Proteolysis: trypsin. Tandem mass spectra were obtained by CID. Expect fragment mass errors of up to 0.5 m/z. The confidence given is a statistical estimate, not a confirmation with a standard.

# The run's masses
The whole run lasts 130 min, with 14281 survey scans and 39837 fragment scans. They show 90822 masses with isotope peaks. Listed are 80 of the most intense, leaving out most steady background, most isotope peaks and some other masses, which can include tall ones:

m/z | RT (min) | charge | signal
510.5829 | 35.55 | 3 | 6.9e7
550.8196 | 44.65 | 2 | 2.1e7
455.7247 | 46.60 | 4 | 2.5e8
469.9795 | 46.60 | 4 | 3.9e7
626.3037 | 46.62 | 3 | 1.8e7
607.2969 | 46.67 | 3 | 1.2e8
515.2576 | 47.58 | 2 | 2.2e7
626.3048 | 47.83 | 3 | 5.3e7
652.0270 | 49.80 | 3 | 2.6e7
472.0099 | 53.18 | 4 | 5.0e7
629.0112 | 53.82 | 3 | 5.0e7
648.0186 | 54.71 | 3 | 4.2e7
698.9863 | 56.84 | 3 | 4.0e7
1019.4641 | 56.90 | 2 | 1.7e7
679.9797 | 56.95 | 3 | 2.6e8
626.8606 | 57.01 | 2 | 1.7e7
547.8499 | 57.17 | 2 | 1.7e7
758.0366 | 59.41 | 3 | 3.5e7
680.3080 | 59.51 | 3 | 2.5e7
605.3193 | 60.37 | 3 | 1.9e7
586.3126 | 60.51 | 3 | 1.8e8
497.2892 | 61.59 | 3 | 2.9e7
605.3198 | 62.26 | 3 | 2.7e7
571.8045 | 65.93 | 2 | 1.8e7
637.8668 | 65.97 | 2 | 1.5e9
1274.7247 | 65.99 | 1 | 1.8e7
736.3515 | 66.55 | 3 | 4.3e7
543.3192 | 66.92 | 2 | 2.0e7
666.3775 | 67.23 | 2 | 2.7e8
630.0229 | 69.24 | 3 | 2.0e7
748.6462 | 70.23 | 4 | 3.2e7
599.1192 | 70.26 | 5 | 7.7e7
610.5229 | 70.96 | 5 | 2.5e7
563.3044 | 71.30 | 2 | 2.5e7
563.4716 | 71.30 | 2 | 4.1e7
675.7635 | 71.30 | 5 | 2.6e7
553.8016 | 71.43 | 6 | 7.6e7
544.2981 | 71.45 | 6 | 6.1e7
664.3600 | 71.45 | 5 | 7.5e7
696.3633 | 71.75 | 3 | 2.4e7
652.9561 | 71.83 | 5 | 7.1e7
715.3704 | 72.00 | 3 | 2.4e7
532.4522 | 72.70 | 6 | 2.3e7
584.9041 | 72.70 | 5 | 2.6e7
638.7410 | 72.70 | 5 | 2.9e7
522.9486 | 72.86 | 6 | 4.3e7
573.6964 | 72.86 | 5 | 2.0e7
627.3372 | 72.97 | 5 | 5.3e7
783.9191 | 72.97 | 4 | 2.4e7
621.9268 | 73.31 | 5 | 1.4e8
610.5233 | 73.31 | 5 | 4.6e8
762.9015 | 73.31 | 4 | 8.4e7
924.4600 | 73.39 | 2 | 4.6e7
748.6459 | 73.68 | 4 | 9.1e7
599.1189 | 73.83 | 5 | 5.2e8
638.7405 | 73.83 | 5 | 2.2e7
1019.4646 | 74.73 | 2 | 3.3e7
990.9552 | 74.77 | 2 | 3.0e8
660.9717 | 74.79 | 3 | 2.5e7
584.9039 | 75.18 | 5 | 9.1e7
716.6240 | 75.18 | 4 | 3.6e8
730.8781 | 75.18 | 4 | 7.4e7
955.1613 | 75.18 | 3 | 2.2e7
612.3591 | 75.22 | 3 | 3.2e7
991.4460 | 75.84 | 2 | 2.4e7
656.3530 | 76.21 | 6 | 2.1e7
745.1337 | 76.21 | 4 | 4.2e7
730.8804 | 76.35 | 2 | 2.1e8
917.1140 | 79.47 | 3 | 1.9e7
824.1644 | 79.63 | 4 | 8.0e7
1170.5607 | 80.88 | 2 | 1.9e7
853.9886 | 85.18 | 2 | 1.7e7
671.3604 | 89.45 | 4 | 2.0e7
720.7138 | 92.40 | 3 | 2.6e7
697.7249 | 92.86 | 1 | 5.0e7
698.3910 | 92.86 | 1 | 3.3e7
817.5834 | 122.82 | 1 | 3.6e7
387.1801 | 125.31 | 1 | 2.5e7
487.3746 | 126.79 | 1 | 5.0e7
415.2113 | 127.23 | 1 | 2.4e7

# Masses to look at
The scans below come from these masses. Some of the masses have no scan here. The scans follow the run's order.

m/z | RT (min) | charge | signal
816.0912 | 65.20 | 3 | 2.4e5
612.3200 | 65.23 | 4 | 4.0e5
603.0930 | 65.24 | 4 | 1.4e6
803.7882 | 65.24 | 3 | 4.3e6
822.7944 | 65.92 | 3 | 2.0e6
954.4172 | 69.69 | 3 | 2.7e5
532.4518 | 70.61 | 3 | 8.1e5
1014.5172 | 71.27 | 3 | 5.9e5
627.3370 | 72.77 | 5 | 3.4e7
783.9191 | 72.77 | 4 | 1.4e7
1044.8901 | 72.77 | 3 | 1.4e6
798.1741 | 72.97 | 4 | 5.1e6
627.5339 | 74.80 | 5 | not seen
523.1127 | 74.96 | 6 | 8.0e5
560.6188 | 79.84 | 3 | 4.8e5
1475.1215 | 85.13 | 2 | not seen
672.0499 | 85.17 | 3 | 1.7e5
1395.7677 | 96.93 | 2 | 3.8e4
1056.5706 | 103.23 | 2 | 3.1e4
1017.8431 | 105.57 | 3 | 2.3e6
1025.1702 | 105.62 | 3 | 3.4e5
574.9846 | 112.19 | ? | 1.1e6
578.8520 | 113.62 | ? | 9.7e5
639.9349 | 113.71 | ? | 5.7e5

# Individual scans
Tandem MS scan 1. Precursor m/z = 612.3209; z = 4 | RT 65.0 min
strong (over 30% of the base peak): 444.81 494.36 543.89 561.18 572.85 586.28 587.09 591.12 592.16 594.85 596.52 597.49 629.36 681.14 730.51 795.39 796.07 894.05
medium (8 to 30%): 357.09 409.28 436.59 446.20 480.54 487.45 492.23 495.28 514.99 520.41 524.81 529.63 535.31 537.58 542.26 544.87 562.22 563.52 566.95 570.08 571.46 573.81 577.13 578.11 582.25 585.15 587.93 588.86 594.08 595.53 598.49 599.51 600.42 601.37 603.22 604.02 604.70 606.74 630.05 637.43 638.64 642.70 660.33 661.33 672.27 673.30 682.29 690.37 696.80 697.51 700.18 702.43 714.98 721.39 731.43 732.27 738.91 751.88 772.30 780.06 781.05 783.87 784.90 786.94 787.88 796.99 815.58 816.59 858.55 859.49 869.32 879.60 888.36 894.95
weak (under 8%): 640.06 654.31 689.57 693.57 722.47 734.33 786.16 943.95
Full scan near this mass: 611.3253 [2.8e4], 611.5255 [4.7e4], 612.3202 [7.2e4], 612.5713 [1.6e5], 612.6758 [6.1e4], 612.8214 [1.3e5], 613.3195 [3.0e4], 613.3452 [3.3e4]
Call: RWQAFQAVVSEQREAVDSALR [0.99]
Interpreted peaks: b7++ (444.81); y4 (446.20); b8++ (494.36); b4 (542.26); y5 (561.18); y5 iso1 (562.22); y10++ or b14+++ (572.85); b15+++ (596.52); y11++ (637.43); y6 (660.33); y6 iso1 (661.33); y12++ (681.14); b5 (689.57); y13++ (730.51); y14++ (780.06); y15++ (815.58); b14++ (858.55); y16++ (879.60); b7 (888.36); b15++ (894.05)

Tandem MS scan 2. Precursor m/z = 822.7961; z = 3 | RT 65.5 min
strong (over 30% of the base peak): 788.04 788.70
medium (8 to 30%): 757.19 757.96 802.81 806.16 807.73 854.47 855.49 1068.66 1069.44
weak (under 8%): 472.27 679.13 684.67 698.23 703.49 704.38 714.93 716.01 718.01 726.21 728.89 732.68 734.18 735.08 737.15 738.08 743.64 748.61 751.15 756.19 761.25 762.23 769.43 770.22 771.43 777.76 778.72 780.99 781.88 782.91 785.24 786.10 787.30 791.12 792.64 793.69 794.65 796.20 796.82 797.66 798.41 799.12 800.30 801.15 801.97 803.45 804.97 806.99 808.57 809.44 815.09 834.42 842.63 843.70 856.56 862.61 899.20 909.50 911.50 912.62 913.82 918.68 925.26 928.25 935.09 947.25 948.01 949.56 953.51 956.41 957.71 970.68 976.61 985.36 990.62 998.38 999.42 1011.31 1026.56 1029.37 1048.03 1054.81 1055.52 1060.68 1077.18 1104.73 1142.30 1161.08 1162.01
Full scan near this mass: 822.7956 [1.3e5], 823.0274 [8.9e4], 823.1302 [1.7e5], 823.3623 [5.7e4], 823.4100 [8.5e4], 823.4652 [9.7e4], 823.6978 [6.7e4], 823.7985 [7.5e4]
Call: SGLTPLH[+57.0215]LVSQEGHVPVADVLIK [0.15]; or SGLTPLHLVSQEGH[+57.0215]VPVADVLIK [0.15]
The peaks do not settle the modification site.
Interpreted peaks, assuming the first: y7 or b14++ (757.19); y8 (854.47)

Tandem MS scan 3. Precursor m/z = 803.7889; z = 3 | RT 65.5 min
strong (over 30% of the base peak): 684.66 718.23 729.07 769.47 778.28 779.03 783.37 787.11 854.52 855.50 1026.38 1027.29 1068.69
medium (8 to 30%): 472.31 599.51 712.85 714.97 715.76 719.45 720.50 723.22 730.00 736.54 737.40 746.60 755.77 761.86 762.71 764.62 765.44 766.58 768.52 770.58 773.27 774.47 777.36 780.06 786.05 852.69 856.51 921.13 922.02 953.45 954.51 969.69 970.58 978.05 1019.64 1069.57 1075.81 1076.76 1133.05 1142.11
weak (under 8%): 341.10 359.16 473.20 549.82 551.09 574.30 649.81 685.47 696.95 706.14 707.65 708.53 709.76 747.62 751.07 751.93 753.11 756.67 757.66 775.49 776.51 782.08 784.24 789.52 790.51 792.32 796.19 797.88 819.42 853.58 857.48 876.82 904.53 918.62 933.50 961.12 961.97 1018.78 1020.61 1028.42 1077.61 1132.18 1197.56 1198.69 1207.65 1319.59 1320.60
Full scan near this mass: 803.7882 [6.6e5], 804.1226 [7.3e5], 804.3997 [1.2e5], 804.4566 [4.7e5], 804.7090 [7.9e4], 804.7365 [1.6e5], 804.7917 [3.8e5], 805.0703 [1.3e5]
Call: SGLTPLHLVSQEGHVPVADVLIK [0.99]
Interpreted peaks: b4 (359.16); y4 (472.31); y4 iso1 (473.20); y11++ (574.30); y19+++ (684.66); y20+++ (718.23); b14++ (729.07); y14++ (746.60); b15++ (778.28); y15-H2O++ (787.11); y15++ (796.19); b8 (819.42); y16++ (852.69); y8 (854.52); y8 iso1 (855.50); b9 (918.62); y17++ (921.13); y9 (953.45); y9 iso1 (954.51); b19++ (969.69); y18++ (978.05); y19++ (1026.38); b21++ (1075.81); y20++ (1076.76); b22++ (1132.18); y21++ (1133.05); b13 (1319.59); b13 iso1 (1320.60)

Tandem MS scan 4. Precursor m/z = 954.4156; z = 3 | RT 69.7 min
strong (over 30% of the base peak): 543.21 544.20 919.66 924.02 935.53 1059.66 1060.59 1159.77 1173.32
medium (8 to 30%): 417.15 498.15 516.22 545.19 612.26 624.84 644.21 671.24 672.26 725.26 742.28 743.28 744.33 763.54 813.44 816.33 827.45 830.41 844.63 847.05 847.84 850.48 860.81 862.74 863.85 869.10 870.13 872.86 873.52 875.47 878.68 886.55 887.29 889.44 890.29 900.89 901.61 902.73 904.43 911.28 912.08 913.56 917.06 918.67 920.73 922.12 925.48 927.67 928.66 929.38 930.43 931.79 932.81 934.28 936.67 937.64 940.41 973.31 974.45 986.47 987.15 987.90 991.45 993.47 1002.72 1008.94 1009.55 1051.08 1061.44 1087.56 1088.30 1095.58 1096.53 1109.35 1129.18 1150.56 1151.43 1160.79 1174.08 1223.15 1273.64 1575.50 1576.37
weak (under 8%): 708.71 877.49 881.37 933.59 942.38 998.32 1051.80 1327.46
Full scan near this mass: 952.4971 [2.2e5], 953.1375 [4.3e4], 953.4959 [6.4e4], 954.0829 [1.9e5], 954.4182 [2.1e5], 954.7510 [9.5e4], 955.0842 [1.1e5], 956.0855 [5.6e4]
Call: DSLTVQVTFDC[+57.0215]DC[+57.0215]AC[+57.0215]QAFAQPSSPR selected as M+1 [0.85]
Interpreted peaks: b4 (417.15); b5-H2O (498.15); b5 (516.22); y5 (543.21); y5 iso1 (544.20); b6 (644.21); y6 (671.24); y6 iso1 (672.26); b7-H2O or y7-NH3 (725.26); y7 (742.28); b7 (743.28); b7 iso1 (744.33); a8 (816.33); y8 (889.44); y8 iso1 (890.29); y16++ (935.53); b17++ (986.47); b9 (991.45); y17++ (1008.94); y18++ or b18++ (1059.66); b19++ (1095.58); y19++ (1109.35); b20-H2O++ (1150.56); b20++ (1159.77); y20++ (1173.32)

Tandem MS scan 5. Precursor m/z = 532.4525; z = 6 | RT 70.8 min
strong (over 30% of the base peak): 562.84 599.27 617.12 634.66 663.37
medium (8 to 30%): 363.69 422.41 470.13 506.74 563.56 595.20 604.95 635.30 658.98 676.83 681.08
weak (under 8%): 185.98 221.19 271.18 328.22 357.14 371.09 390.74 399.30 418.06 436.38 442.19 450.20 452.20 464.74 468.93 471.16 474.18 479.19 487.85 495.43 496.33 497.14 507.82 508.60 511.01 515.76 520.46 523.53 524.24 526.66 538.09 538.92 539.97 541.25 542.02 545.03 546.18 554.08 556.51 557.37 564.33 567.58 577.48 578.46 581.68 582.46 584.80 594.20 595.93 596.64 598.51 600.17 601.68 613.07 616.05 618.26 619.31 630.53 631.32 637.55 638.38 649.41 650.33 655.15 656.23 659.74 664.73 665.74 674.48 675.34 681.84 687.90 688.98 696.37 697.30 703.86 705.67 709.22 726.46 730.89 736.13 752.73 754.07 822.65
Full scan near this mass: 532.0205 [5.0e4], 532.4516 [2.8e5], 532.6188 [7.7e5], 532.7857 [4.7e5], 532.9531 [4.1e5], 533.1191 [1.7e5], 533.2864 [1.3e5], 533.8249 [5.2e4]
Call: unknown

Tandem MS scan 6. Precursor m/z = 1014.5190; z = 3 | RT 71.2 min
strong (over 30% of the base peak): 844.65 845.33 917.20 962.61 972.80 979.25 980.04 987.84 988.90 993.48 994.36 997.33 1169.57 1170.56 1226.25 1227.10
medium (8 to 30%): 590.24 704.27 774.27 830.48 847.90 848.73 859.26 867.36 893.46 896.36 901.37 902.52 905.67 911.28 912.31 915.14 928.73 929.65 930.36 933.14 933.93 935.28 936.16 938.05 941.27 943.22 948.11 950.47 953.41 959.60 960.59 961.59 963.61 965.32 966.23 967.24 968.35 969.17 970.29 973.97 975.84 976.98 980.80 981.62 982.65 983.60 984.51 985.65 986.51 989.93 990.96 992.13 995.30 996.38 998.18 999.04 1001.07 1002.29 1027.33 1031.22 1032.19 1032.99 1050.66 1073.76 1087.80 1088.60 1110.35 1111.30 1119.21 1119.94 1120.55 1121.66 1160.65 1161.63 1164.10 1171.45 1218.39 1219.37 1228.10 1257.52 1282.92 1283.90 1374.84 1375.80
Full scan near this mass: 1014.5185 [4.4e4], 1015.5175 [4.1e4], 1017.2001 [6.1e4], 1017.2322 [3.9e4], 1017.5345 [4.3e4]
Call: YEALLLTHETSIRYLQEIYNSNNQK selected as M+1 [0.99]
Interpreted peaks: y5 or b5 (590.24); y6 (704.27); y7 (867.36); b15++ (902.52); y23+++ (917.20); b17++ (1031.22); y17++ (1050.66); b18++ (1087.80); y18++ (1119.21); y19++ or b19++ (1169.57); y20++ or b20++ (1226.25); y21++ (1282.92); y23++ or b23-H2O++ (1374.84)

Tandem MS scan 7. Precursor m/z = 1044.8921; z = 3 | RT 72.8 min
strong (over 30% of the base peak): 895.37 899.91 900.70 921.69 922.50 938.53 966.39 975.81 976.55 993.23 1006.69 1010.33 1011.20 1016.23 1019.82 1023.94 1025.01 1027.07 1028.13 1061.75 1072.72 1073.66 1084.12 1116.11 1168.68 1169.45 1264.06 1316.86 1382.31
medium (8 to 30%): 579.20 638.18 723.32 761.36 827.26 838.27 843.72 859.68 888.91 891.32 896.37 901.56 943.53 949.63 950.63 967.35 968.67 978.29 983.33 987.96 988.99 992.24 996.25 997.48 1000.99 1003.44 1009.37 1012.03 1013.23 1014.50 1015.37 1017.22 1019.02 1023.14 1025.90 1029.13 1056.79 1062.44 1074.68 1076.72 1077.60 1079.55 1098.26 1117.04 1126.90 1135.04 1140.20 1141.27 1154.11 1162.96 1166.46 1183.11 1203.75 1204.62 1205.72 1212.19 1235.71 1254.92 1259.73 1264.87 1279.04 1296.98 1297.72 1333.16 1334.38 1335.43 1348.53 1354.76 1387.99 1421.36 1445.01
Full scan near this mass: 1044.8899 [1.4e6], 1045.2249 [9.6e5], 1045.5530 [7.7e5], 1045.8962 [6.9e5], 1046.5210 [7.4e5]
Call: VADALANAAGHLDDLPGALSALSDLHAHKLR [0.90]
Interpreted peaks: y6 (761.36); y16++ (843.72); y17++ (899.91); y19++ (1015.37); b23++ (1072.72); y9 (1076.72); y9 iso1 (1077.60); y21++ (1140.20); y22++ (1168.68); y25++ (1296.98)

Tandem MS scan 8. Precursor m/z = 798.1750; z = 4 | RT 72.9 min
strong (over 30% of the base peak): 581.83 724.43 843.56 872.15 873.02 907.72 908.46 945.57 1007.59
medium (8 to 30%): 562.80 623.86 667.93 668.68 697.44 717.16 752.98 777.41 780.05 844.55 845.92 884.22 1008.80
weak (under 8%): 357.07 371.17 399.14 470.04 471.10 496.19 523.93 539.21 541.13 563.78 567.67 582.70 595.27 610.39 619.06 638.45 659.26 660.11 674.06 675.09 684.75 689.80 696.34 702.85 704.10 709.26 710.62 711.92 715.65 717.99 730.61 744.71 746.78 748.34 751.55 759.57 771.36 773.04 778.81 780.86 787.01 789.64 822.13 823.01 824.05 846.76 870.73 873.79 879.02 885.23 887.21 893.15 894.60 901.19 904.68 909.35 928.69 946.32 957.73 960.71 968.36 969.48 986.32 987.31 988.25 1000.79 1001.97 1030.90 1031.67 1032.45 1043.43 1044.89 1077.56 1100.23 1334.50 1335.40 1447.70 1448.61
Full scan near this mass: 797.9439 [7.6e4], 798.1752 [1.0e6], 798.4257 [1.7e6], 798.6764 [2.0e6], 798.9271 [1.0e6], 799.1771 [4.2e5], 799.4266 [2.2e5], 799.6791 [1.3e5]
Call: VADALANAAGHLDDLPGALSALSDLHAH[+57.0215]KLR [0.30]; or VADALANAAGHLDDLPGALSALSDLH[+57.0215]AHKLR [0.25]; or VADALANAAGHLDDLPGALSALSD[+57.0215]LHAHKLR [0.10]; or VADALANAAGHLDDLPGALSALSDLHAHK[+57.0215]LR [0.10]
The peaks do not settle the modification site.
Interpreted peaks, assuming the first: b4 (357.07); y16+++ (581.83); y10++ (623.86); b14++ (667.93); b15++ (724.43); y24+++ (845.92); y16++ (872.15); y25+++ or b19-H2O++ (884.22); y26+++ (907.72); y27+++ (945.57); y29+++ (1007.59); y20++ (1100.23); b14 (1334.50); b15 (1447.70)

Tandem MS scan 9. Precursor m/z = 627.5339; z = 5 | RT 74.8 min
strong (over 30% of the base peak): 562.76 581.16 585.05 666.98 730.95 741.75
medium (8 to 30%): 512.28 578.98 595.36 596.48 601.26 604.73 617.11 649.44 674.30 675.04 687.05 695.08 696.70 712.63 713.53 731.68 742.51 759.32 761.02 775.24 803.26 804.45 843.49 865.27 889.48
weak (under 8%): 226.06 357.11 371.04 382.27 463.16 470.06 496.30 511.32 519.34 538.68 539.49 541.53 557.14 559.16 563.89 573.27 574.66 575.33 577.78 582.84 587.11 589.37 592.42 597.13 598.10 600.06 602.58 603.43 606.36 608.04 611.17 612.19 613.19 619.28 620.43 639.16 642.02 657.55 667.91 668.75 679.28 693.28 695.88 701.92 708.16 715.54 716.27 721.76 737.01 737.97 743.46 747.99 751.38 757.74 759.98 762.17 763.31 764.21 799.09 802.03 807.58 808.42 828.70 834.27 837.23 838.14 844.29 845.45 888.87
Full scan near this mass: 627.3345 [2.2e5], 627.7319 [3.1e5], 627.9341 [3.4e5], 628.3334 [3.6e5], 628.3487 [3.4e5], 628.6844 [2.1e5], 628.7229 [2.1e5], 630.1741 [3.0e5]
Call: VADALAN[+0.9840]AAGHLDDLPGALSALSDLHAHKLR [0.75]
Interpreted peaks: b4 (357.11); y16+++ (562.76); y10++ (595.36); y13++ (730.95); y23+++ (803.26); y16++ (843.49); y25+++ (865.27)

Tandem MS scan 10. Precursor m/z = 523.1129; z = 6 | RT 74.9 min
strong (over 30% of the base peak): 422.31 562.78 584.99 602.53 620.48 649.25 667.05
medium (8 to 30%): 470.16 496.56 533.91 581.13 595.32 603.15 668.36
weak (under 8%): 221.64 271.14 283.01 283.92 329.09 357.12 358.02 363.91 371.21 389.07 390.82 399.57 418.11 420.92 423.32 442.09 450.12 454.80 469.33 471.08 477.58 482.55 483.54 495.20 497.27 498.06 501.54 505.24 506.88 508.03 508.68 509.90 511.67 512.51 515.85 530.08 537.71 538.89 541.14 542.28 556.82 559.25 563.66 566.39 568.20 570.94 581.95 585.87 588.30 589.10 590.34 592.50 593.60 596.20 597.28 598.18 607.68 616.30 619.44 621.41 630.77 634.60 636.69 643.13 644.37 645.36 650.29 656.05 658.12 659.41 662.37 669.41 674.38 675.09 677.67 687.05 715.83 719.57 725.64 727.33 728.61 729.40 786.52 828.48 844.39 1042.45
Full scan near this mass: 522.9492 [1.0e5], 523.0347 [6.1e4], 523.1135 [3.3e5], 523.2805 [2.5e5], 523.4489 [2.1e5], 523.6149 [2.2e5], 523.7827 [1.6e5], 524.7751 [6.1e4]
Call: VADALAN[+0.9840]AAGHLDDLPGALSALSDLHAHKLR [0.90]
Interpreted peaks: b4 (357.12); b5 (470.16); b5 iso1 (471.08); b11++ (496.56); y16+++ (562.78); y10++ (595.32); b14++ (668.36)

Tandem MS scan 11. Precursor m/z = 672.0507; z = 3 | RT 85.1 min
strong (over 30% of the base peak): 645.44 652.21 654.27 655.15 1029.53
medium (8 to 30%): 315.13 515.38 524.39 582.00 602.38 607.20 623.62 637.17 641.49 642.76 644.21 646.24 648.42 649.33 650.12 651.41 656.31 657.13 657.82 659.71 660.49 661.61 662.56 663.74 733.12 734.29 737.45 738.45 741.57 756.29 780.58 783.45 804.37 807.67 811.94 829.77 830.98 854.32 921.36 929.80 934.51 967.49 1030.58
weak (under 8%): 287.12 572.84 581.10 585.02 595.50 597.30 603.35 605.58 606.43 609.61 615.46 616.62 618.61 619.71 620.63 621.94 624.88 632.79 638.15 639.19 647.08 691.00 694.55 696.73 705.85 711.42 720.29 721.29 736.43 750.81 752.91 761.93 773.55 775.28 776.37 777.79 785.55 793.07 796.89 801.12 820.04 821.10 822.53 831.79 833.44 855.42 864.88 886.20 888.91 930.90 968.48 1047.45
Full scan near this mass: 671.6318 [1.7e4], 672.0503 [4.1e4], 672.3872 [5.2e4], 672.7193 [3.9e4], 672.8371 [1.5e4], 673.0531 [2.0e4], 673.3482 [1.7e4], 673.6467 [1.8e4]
Call: GVSILRDLINEAMDVKLK [0.99]
Interpreted peaks: y9++ (524.39); y5 (602.38); b17+++ (623.62); b12++ (641.49); b7 (741.57); y7 (804.37); y14++ (829.77); b8 (854.32); b8 iso1 (855.42); y15++ (886.20); y16++ (929.80); b17++ (934.51); b9 (967.49); b9 iso1 (968.48); y9 (1047.45)

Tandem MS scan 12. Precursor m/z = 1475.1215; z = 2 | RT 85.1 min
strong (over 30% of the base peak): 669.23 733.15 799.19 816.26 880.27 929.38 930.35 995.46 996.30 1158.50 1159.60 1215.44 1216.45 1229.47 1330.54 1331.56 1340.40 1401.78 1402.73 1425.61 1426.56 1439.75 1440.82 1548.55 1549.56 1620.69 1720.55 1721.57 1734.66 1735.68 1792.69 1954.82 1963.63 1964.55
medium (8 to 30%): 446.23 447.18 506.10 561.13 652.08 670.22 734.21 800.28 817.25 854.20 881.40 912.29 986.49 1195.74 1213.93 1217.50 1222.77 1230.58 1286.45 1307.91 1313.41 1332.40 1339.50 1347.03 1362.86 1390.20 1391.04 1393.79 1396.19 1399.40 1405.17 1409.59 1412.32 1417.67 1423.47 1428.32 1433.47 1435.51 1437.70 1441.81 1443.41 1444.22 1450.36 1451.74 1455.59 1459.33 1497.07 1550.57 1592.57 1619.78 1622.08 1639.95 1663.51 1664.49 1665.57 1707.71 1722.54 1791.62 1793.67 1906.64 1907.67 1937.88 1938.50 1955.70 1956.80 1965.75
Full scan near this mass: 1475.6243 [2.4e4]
Call: [+57.0215]-LTYAYFIGGDAGDAFDGYDFGDDPSDK [0.85]
Interpreted peaks: y4 (446.23); b4 (506.10); y5 (561.13); b5 (669.23); b5 iso1 (670.22); y7 (733.15); y7 iso1 (734.21); b6 (816.26); b6 iso1 (817.25); y8 (880.27); y8 iso1 (881.40); b7 (929.38); b7 iso1 (930.35); b8 (986.49); y9 (995.46); y9 iso1 (996.30); b10 (1158.50); b10 iso1 (1159.60); y11 (1215.44); y11 iso1 (1216.45); b11 (1229.47); b11 iso1 (1230.58); b12 (1286.45); y12-NH3 (1313.41); y12 (1330.54); y12 iso1 (1331.56); y25++ (1339.50); y26++ (1390.20); y14 (1548.55); y14 iso1 (1549.56); b15 (1619.78); b15 iso1 (1620.69); y15 (1663.51); y16 (1720.55); b16 (1734.66); b16 iso1 (1735.68); y17 (1791.62); y17 iso1 (1792.69); y18 (1906.64); b18 (1954.82); b18 iso1 (1955.70); y19 (1963.63); y19 iso1 (1964.55)

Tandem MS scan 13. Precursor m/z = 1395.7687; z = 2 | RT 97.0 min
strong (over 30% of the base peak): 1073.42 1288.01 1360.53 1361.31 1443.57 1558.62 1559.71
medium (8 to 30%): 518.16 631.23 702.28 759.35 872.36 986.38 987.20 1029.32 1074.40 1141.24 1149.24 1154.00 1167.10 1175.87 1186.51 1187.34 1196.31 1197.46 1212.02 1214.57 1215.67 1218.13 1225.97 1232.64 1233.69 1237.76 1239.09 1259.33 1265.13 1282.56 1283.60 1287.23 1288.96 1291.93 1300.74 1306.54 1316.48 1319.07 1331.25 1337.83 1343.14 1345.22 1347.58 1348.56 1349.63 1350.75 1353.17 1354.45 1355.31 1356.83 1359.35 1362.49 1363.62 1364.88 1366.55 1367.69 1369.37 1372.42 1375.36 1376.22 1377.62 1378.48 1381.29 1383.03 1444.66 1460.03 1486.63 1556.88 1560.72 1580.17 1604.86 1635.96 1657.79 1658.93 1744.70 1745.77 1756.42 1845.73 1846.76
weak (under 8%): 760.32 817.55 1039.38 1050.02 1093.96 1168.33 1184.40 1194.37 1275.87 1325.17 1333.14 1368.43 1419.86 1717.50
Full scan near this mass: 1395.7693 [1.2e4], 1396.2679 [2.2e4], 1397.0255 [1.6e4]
Call: LLLYSNQLTSVDSGLLSNLGALTELR [0.99]
Interpreted peaks: y4 (518.16); y5 (631.23); y6 (702.28); y7 (759.35); y7 iso1 (760.32); y8 (872.36); y9 (986.38); y9 iso1 (987.20); b9-NH3 (1029.32); y10 (1073.42); y10 iso1 (1074.40); y11 (1186.51); b11-H2O (1214.57); b11-H2O iso1 (1215.67); y23++ (1225.97); b11 (1232.64); b11 iso1 (1233.69); y12-NH3 or y24++ (1282.56); b12 (1347.58); b12 iso1 (1348.56); y14 (1443.57); y14 iso1 (1444.66); y15 (1558.62); y15 iso1 (1559.71); b15 (1604.86); y16 (1657.79); y16 iso1 (1658.93); y17 (1744.70); y17 iso1 (1745.77); y18 (1845.73); y18 iso1 (1846.76)

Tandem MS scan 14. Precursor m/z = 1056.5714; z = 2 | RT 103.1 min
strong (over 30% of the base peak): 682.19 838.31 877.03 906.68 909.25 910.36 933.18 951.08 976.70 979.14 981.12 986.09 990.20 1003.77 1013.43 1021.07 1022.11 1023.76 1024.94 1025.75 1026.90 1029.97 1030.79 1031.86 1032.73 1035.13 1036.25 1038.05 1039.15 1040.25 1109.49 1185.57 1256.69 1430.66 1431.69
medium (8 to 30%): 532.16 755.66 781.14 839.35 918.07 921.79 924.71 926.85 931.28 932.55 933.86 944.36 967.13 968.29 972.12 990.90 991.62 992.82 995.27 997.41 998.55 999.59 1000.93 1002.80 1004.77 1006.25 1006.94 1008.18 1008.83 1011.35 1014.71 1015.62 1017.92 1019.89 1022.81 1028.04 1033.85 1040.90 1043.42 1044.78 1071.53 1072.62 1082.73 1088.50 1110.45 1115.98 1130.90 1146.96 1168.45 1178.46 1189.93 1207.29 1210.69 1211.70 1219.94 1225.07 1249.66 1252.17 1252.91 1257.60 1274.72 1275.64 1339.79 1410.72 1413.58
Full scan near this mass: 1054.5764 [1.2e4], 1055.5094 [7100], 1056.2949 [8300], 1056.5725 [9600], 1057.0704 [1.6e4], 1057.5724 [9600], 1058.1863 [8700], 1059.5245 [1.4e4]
Call: GTFLLGLAETSLAGVANHLLD [0.99]
Interpreted peaks: b5 (532.16); y6 (682.19); y7 (781.14); y8 (838.31); y8 iso1 (839.35); y9 (909.25); y9 iso1 (910.36); y11 (1109.49); y11 iso1 (1110.45); y12 (1210.69); b13 (1274.72); b13 iso1 (1275.64); y14 (1410.72); b15 (1430.66); b15 iso1 (1431.69)

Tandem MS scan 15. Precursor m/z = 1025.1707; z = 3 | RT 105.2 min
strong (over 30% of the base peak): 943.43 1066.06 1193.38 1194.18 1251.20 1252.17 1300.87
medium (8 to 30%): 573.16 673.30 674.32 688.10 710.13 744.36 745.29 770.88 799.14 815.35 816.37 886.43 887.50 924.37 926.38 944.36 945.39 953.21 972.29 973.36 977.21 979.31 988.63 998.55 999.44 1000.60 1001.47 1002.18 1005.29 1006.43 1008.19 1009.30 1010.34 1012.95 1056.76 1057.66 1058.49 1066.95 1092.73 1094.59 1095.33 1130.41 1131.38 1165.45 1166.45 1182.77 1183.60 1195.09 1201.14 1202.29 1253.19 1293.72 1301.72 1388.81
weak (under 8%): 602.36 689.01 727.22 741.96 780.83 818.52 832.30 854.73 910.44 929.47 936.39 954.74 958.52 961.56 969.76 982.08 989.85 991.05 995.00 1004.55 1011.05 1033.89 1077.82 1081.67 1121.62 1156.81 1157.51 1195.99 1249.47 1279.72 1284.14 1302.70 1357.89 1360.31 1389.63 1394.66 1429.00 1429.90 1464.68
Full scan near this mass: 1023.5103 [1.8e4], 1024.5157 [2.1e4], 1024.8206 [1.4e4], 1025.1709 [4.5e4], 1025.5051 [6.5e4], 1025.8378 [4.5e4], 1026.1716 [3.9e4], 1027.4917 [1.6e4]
Call: GTEWVDPEDPTVIAENELLGAAAAIEAAAK and a sodium ion in place of a proton (+21.982 Da), position not fixed by the fragments [0.40]
Interpreted peaks: b5 (573.16); y6 (602.36); y7 (673.30); y7 iso1 (674.32); b6 (710.13); y8 (744.36); y8 iso1 (745.29); y9 (815.35); y9 iso1 (816.37); y10 (886.43); y11-NH3 (926.38); b8 (936.39); y11 (943.43); y11 iso1 (944.36); b19++ (1066.06); b20++ (1094.59); b10-H2O or b21++ (1130.41); b22++ (1165.45); y24++ (1182.77); b23++ (1201.14); b11 (1249.47); y25++ (1251.20); y26++ (1300.87); y15-H2O (1394.66)

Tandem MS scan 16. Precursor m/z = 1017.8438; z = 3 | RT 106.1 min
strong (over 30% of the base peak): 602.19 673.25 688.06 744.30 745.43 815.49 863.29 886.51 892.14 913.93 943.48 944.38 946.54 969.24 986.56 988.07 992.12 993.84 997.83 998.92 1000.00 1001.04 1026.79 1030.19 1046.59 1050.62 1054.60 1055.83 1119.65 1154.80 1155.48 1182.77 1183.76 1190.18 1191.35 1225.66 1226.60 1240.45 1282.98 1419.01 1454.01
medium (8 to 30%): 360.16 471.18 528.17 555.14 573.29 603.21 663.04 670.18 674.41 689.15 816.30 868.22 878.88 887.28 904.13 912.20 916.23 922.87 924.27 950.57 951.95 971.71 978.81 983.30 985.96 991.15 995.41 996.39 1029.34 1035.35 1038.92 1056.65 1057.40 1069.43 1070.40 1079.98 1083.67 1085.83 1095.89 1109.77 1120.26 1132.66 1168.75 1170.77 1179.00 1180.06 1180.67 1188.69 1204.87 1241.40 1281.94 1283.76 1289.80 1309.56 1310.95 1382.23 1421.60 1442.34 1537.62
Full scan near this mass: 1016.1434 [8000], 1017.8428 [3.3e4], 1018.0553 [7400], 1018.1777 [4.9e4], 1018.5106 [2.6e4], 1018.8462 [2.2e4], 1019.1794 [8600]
Call: GTEWVDPEDPTVIAENELLGAAAAIEAAAK [0.99]
Interpreted peaks: y4 (360.16); y5-H2O (471.18); b5-H2O (555.14); b5 (573.29); y6 (602.19); b6-H2O (670.18); y7 (673.25); y7 iso1 (674.41); b6 (688.06); b6 iso1 (689.15); y8 (744.30); y8 iso1 (745.43); y9 (815.49); y9 iso1 (816.30); y18++ (863.29); y10 (886.51); y11 (943.48); y11 iso1 (944.38); b18++ (998.92); b9 (1029.34); y22++ (1069.43); b20++ (1083.67); b22++ (1154.80); y24++ (1182.77); b23++ (1190.18); b24++ (1225.66); y25++ (1240.45); b25++ (1281.94); y26++ (1289.80); b27++ (1382.23); b13-H2O (1421.60)

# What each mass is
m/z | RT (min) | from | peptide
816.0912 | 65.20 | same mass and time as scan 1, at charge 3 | RWQAFQAVVSEQREAVDSALR
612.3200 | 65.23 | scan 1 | RWQAFQAVVSEQREAVDSALR
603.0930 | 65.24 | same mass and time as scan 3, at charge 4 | SGLTPLHLVSQEGHVPVADVLIK
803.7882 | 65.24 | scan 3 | SGLTPLHLVSQEGHVPVADVLIK
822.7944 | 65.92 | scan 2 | SGLTPLH[+57.0215]LVSQEGHVPVADVLIK (only a guess)
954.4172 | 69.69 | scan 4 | DSLTVQVTFDC[+57.0215]DC[+57.0215]AC[+57.0215]QAFAQPSSPR selected as M+1
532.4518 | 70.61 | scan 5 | no label
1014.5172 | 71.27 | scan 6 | YEALLLTHETSIRYLQEIYNSNNQK selected as M+1
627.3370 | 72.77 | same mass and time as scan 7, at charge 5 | VADALANAAGHLDDLPGALSALSDLHAHKLR
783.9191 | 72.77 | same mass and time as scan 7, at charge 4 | VADALANAAGHLDDLPGALSALSDLHAHKLR
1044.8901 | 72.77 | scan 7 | VADALANAAGHLDDLPGALSALSDLHAHKLR
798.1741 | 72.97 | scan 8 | VADALANAAGHLDDLPGALSALSDLHAH[+57.0215]KLR (only a guess)
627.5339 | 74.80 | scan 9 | VADALAN[+0.9840]AAGHLDDLPGALSALSDLHAHKLR (uncertain)
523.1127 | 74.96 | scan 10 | VADALAN[+0.9840]AAGHLDDLPGALSALSDLHAHKLR
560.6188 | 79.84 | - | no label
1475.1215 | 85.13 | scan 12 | [+57.0215]-LTYAYFIGGDAGDAFDGYDFGDDPSDK
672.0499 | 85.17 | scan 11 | GVSILRDLINEAMDVKLK
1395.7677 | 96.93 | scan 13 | LLLYSNQLTSVDSGLLSNLGALTELR
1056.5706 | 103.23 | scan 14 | GTFLLGLAETSLAGVANHLLD
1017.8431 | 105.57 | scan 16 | GTEWVDPEDPTVIAENELLGAAAAIEAAAK
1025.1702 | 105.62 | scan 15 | GTEWVDPEDPTVIAENELLGAAAAIEAAAK, carrying a sodium ion in place of a proton (+21.982 Da) at an undetermined site (only a guess)
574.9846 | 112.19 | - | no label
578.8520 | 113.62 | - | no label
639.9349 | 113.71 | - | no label